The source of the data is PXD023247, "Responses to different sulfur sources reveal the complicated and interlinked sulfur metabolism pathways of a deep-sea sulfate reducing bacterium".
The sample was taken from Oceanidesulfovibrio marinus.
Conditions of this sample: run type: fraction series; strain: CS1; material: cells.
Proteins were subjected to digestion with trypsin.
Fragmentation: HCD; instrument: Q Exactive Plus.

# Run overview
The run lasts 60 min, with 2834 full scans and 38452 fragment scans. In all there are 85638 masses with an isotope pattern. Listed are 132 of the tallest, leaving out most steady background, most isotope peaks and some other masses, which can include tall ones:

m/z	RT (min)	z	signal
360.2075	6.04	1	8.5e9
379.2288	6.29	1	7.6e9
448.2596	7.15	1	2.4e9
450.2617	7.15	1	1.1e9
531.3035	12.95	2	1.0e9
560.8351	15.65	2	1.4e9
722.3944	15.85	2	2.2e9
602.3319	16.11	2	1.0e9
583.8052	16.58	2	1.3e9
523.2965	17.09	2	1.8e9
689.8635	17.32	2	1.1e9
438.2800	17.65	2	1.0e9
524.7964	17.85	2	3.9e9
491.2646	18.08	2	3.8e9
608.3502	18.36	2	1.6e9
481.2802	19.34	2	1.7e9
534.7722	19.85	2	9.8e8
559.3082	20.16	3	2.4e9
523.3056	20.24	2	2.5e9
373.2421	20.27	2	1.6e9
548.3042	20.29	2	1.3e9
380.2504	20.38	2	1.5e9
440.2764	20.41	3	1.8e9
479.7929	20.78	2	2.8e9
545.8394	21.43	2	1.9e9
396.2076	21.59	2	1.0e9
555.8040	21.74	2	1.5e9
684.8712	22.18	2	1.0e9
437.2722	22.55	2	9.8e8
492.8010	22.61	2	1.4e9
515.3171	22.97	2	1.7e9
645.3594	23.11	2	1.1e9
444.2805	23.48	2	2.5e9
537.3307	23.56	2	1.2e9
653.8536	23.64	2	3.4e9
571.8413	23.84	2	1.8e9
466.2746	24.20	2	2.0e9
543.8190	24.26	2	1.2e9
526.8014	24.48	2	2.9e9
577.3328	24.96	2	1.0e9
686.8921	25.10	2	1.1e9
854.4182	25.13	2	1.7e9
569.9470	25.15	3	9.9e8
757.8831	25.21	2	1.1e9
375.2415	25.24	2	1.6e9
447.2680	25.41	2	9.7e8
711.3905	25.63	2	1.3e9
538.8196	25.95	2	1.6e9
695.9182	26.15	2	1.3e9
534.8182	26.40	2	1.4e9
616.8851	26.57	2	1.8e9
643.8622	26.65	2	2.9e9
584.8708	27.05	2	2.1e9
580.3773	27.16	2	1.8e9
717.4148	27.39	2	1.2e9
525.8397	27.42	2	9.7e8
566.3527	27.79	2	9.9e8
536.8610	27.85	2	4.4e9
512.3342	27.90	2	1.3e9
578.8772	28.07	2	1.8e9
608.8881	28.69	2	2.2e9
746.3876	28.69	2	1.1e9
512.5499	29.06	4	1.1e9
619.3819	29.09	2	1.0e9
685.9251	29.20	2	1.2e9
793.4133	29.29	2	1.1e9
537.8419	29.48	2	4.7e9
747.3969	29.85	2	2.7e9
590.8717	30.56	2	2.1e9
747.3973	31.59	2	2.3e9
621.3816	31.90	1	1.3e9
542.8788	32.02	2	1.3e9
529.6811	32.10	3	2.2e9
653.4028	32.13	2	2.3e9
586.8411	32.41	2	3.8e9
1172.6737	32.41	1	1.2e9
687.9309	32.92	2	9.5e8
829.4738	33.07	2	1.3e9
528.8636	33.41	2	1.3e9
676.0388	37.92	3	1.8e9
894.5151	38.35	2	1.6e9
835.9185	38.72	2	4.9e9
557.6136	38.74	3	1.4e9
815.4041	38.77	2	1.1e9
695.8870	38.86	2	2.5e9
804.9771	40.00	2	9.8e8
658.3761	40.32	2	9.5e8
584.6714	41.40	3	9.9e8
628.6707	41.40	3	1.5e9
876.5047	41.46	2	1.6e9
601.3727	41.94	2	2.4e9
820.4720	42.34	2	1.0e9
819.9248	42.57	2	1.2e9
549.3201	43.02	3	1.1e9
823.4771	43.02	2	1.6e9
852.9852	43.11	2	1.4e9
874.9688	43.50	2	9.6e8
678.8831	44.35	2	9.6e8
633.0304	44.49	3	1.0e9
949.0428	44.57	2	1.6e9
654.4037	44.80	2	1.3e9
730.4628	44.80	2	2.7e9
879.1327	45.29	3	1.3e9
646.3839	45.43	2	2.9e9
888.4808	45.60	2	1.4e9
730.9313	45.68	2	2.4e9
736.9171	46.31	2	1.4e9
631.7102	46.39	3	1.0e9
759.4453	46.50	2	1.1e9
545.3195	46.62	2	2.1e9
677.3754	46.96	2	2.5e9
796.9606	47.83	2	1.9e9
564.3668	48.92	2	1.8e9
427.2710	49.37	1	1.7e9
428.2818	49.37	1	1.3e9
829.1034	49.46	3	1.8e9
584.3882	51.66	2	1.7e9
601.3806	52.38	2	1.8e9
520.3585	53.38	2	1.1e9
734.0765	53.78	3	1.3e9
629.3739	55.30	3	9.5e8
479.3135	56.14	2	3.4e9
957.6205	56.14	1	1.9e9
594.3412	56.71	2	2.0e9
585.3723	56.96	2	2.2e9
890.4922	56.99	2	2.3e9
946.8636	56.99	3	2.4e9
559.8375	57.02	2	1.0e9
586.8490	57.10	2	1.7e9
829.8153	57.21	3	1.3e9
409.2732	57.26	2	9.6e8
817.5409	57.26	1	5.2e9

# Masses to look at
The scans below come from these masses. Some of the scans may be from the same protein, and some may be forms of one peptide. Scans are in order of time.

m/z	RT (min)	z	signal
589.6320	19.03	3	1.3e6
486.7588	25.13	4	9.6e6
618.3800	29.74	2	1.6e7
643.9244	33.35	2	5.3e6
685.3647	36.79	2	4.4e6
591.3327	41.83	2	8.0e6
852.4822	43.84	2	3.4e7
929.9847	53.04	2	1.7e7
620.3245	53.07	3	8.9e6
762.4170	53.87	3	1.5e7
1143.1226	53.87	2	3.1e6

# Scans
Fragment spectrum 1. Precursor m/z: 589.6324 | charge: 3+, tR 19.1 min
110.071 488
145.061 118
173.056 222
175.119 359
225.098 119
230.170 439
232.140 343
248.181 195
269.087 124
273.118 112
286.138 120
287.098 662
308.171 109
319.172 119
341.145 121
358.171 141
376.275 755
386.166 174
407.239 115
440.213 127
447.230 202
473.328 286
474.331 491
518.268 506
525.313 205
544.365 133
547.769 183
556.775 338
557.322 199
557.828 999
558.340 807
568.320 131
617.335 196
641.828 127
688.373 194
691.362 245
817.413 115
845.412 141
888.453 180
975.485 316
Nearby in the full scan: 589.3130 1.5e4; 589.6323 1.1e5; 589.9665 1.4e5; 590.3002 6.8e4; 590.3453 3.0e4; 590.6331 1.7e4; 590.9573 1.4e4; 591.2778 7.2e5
Fragment ions: imm(H) = 110.071, a2 = 145.061, b2 = 173.056, y1 = 175.119, int(HS) = 225.098, y2 = 232.140, b3-H2O = 269.087, int(QSG) = 273.118, b3 = 287.098, int(GIH) = 308.171, y3 = 319.172, a4 = 358.171, b4 = 386.166, int(VGIH) = 407.239, y4 = 447.230, y5 = 518.268, y11-H2O(2+) = 547.769, y11(2+) = 556.775, y6 = 617.335, y13(2+) = 641.828, y7 = 688.373, y14(2+) = 691.362, y8 = 817.413, y9 = 888.453, y10 = 975.485
Candidate: DGNVVGIHSAEAVAQSGR
Certainty: confident
Protein: ABC transporter ATP-binding protein (DQK91_11300, A0A6P1ZG60)

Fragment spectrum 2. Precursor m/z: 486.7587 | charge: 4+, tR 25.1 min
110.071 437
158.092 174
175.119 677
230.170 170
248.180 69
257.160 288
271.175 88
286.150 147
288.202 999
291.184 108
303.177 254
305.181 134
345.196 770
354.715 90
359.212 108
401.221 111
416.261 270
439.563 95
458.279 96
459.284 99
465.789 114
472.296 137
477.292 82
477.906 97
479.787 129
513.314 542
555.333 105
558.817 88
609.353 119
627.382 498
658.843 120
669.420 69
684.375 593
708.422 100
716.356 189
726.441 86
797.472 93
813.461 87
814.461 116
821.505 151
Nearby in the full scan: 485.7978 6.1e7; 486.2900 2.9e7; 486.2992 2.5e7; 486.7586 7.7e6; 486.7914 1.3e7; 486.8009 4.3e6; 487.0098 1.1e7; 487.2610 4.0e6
Fragment ions: imm(H) = 110.071, y1-NH3 = 158.092, y1 = 175.119, whole tag = 230.170, y4(2+) = 257.160, y2-NH3 = 286.150, y2 = 303.177, b3(2+) = 305.181, b4(2+) = 354.715, b1 = 359.212, b9(3+) = 401.221, y3 = 416.261, b10(3+) = 439.563, b2 = 472.296, b11(3+) = 477.906, b6(2+) = 479.787, y4 = 513.314, b3 = 609.353, b10(2+) = 658.843, b4 = 708.422, b11(2+) = 716.356, b5 = 821.505
Candidate: (+229.16)-EIHVLHAGDDDPLQR
Certainty: confident
Protein: Cupin fold metalloprotein, WbuC family (DQK91_13730, A0A6P1ZEL5)

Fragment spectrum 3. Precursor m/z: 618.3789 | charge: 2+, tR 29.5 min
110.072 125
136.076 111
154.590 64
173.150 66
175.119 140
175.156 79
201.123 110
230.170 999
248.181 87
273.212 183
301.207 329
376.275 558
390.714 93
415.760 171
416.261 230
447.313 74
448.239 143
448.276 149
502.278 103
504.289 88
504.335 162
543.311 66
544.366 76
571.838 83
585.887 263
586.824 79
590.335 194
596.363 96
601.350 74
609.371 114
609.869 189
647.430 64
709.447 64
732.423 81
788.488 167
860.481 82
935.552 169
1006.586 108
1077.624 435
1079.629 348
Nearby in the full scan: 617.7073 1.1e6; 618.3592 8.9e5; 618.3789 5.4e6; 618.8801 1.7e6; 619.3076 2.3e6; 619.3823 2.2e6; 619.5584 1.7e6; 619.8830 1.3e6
Fragment ions: whole tag = 230.170, a1 = 273.212, b1 = 301.207, y1 = 376.275, b2 = 448.276, y2 = 504.335, precursor-H2O(2+) = 609.371, precursor-NH3(2+) = 609.869, b5 = 732.423, y5 = 788.488, b6 = 860.481, y6 = 935.552
Candidate: (+229.16)-AFGNLQK(+229.16)
Certainty: fairly confident
Protein: D-galactarate dehydratase (E8L03_07380, A0ABX6NG70)

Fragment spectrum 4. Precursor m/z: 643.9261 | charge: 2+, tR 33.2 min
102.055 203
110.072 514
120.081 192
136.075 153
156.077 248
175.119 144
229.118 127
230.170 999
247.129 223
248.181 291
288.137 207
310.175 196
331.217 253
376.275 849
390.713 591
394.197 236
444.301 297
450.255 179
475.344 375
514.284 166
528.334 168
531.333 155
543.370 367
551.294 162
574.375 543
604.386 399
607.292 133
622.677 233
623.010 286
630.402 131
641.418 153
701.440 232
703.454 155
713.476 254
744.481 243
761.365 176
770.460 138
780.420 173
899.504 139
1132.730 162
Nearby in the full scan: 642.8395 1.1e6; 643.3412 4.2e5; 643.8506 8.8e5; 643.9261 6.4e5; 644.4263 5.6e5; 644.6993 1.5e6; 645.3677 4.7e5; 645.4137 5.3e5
Fragment ions: whole tag = 230.170, b1 = 331.217, y1 = 376.275, b2 = 444.301, b3 = 543.370, y3 = 574.375, b5 = 713.476, y5 = 744.481
Candidate: (+229.16)-TLVVAPTK(+229.16)
Certainty: confident
Protein: L,D-TPase catalytic domain-containing protein (DQK91_03245, A0A6P1ZMP6)

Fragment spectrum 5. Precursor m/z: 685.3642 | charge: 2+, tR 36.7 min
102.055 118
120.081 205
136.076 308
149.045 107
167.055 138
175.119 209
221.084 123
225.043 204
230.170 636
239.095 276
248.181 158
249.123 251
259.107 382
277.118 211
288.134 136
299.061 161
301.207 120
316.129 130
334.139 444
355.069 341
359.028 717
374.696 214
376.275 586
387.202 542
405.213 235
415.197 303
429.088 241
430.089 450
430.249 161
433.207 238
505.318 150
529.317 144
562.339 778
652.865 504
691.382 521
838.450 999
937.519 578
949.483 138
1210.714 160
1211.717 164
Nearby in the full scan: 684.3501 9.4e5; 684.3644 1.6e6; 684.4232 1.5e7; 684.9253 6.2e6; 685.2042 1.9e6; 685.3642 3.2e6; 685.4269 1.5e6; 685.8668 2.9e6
Fragment ions: a1 = 102.055, imm(F) = 120.081, whole tag = 230.170, a2 = 249.123, b2-H2O = 259.107, b2 = 277.118, b3-H2O = 316.129, b3 = 334.139, y1 = 376.275, a4 = 405.213, b4-H2O = 415.197, b4 = 433.207, y2 = 505.318, y3 = 562.339, y4 = 691.382, y5 = 838.450, y6 = 937.519
Candidate: EFGVVFEGEK(+229.16)
Certainty: confident
Protein: DUF4198 domain-containing protein (DQK91_11590, A0A6P1ZI31)

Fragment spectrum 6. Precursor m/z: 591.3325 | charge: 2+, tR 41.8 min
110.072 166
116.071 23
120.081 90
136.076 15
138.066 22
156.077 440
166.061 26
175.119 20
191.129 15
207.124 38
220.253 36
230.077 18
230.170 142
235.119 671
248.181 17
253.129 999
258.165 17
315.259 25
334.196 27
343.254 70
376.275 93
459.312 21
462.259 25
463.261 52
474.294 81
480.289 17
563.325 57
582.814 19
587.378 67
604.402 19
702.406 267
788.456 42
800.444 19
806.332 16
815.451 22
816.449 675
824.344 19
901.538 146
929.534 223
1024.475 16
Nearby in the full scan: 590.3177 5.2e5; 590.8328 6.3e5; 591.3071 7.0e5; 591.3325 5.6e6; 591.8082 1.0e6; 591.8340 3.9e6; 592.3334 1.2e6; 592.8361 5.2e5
Fragment ions: imm(H) = 110.072, y1-H2O = 138.066, y1 = 156.077, int(DN) = 230.077, whole tag = 230.170, y2-H2O = 235.119, y2 = 253.129, a1 = 315.259, b1 = 343.254, b2 = 474.294, precursor-NH3(2+) = 582.814, b3 = 587.378, b4 = 702.406, a5 = 788.456, b5 = 816.449, a6 = 901.538, b6 = 929.534
Candidate: (+229.16)-LMLDNIPH
Certainty: confident
Protein: Aminodeoxyfutalosine synthase (mqnE, A0ABX6NH75)

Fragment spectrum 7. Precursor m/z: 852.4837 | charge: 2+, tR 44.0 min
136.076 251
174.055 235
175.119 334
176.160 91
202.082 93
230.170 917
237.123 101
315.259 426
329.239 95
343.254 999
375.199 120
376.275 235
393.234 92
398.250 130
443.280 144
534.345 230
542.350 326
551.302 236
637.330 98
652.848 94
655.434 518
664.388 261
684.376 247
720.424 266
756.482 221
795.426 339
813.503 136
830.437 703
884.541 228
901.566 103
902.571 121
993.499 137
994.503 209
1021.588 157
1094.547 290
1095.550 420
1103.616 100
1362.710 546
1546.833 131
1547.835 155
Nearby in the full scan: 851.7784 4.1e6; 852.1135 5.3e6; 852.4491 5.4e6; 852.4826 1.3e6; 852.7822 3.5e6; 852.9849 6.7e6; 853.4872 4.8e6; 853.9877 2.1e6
Fragment ions: imm(Y) = 136.076, y1 = 175.119, whole tag = 230.170, y5 = 637.330, y12(2+) = 652.848
Candidate: (+229.16)-AVAGLLTPDEGYIR
Certainty: tentative
Also possible: (+229.16)-LFRANGQERVER, doubtful
Protein: ABC transporter ATP-binding protein (DQK91_11300, A0A6P1ZG60), if the peptide is right
Further peaks fit a co-eluting peptide: (+229.16)-LPEDTSIWGTK(+229.16), 2+, precursor 852.99. Ions: y1 = 376.275, y3 = 534.345, b4 = 684.376, y4 = 720.424, y7 = 1021.588, y10 = 1362.710

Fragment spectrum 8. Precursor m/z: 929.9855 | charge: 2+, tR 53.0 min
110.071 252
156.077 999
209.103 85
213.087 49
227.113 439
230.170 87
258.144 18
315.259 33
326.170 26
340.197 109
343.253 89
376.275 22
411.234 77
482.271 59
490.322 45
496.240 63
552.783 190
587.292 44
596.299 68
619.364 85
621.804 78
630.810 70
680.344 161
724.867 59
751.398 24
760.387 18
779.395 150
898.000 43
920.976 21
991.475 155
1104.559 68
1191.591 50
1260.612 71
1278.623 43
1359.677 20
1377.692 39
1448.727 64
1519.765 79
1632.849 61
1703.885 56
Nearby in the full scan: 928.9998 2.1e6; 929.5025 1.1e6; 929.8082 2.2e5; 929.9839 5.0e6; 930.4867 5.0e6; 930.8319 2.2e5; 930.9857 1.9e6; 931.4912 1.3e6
Fragment ions: imm(H) = 110.071, y1 = 156.077, y2-H2O = 209.103, int(PD) = 213.087, y2 = 227.113, whole tag = 230.170, int(SVA) = 258.144, a1 = 315.259, int(PDL) = 326.170, y3 = 340.197, b1 = 343.253, y4 = 411.234, y5 = 482.271, b2 = 490.322, b3 = 619.364, a4 = 751.398, b4 = 779.395, precursor-H2O(2+) = 920.976, b6 = 991.475, b7 = 1104.559, b8 = 1191.591, b9-H2O = 1260.612, b9 = 1278.623, b10-H2O = 1359.677, b10 = 1377.692, b11 = 1448.727, b12 = 1519.765, b13 = 1632.849, b14 = 1703.885
Candidate: (+229.16)-LFEC(+57.02)PDLSSVAALAH
Certainty: confident
Protein: Aminodeoxyfutalosine synthase (mqnE, A0ABX6NH75)

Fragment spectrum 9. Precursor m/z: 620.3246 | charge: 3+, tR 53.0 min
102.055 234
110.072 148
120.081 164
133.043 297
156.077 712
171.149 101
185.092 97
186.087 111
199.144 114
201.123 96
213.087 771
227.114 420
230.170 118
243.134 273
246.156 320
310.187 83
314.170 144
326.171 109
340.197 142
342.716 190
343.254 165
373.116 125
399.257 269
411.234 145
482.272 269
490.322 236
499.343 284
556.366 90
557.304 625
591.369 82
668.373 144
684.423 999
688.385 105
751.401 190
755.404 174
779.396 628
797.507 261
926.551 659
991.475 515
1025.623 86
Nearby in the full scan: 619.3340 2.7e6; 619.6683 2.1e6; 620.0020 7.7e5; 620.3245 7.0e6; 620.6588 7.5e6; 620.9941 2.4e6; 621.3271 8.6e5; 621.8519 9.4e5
Same neutral mass as scan 8, at another charge and at about the same time. The peaks in common include that scan's b2, b4, b6, y1, y2, y3, y4 and y5.
Fragment ions: imm(E) = 102.055, imm(H) = 110.072, imm(F) = 120.081, imm(C(cam)) = 133.043, y1 = 156.077, y2 = 227.114, whole tag = 230.170, int(PDL) = 326.171, y3 = 340.197, b1 = 343.254, int(C(+57.02)PD) = 373.116, y4 = 411.234, y5 = 482.272, b2 = 490.322, a3 = 591.369, y7 = 668.373, a4 = 751.401, y8 = 755.404, b4 = 779.396, b6 = 991.475
Candidate: (+229.16)-LFEC(+57.02)PDLSSVAALAH
Certainty: confident
Protein: Aminodeoxyfutalosine synthase (mqnE, A0ABX6NH75)

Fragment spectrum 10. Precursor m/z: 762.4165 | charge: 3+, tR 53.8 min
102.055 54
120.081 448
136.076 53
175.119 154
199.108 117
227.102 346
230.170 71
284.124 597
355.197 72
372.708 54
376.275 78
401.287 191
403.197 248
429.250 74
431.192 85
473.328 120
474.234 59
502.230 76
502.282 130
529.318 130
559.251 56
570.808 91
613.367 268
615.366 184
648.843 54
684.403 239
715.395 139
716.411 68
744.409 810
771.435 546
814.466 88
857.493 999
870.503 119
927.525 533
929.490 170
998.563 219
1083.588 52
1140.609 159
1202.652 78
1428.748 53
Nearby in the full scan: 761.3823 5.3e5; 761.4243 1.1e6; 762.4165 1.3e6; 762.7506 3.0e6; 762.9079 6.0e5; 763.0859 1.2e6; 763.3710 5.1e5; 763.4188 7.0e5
Fragment ions: imm(E) = 102.055, imm(F) = 120.081, y1 = 175.119, int(PE-CO) = 199.108, int(PE) = 227.102, whole tag = 230.170, int(PEG) = 284.124, int(VSAP) = 355.197, y3 = 401.287, int(PEGF) = 431.192, int(PEGFA) = 502.230, b3 = 502.282, int(PEGFAG) = 559.251, y5 = 613.367, b4 = 615.366, y6 = 684.403, a5 = 716.411, b5 = 744.409, y7 = 771.435, b6 = 857.493, y8 = 870.503, y9 = 927.525, y10 = 998.563, b8 = 1083.588, b9 = 1140.609, y12 = 1202.652, y14 = 1428.748
Candidate: (+229.16)-NSALELPEGFAGVSAPDILR
Certainty: confident
Protein: Aminodeoxyfutalosine synthase (mqnE, A0ABX6NH75)

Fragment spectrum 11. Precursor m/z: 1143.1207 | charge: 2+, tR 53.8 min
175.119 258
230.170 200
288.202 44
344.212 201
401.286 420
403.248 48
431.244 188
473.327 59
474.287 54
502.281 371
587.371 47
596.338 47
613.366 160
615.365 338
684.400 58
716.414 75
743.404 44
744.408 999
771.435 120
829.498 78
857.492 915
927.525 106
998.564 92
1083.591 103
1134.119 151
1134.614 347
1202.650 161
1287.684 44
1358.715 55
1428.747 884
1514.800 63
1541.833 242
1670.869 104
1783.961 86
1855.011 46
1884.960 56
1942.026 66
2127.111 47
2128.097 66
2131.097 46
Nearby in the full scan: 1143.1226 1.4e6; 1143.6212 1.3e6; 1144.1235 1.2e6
Same neutral mass as scan 10, at another charge and at about the same time. Shared peaks include that scan's y3, y5, y6, y7, y9, y10, y12 and y14.
Fragment ions: y1 = 175.119, whole tag = 230.170, y2 = 288.202, b1 = 344.212, y3 = 401.286, a2 = 403.248, b2 = 431.244, a3 = 474.287, b3 = 502.281, a4 = 587.371, y5-NH3 = 596.338, y5 = 613.366, b4 = 615.365, y6 = 684.400, a5 = 716.414, b5 = 744.408, y7 = 771.435, a6 = 829.498, b6 = 857.492, y9 = 927.525, y10 = 998.564, b8 = 1083.591, precursor-H2O(2+) = 1134.119, precursor-NH3(2+) = 1134.614, y12 = 1202.650, b10 = 1287.684, b11 = 1358.715, y14 = 1428.747, b13 = 1514.800, y15 = 1541.833, y16 = 1670.869, y17 = 1783.961, b17 = 1884.960, y19 = 1942.026
Candidate: (+229.16)-NSALELPEGFAGVSAPDILR
Certainty: confident
Protein: Aminodeoxyfutalosine synthase (mqnE, A0ABX6NH75)

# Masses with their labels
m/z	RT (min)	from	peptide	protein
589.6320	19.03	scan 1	DGNVVGIHSAEAVAQSGR	ABC transporter ATP-binding protein (A0A6P1ZG60)
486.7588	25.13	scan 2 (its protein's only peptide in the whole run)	(+229.16)-EIHVLHAGDDDPLQR	Cupin fold metalloprotein, WbuC family (A0A6P1ZEL5) (rests on one peptide)
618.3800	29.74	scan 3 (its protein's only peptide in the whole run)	(+229.16)-AFGNLQK(+229.16)	D-galactarate dehydratase (A0ABX6NG70) (rests on one peptide)
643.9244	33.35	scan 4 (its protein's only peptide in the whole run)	(+229.16)-TLVVAPTK(+229.16)	L,D-TPase catalytic domain-containing protein (A0A6P1ZMP6) (rests on one peptide)
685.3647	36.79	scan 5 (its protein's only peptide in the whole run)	EFGVVFEGEK(+229.16)	DUF4198 domain-containing protein (A0A6P1ZI31) (rests on one peptide)
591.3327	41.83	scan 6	(+229.16)-LMLDNIPH	mqnE
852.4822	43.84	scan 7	(+229.16)-AVAGLLTPDEGYIR (uncertain)	ABC transporter ATP-binding protein (A0A6P1ZG60), if the peptide is right
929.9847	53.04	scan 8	(+229.16)-LFEC(+57.02)PDLSSVAALAH	mqnE
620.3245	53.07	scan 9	(+229.16)-LFEC(+57.02)PDLSSVAALAH	mqnE
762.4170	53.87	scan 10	(+229.16)-NSALELPEGFAGVSAPDILR	mqnE
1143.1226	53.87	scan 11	(+229.16)-NSALELPEGFAGVSAPDILR	mqnE

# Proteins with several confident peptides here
- Scans 6, 8, 9, 10 and 11: 3 peptides of Aminodeoxyfutalosine synthase (mqnE, A0ABX6NH75). These scans cover residues 33-47, 260-279 and 286-293 of its 374 residues.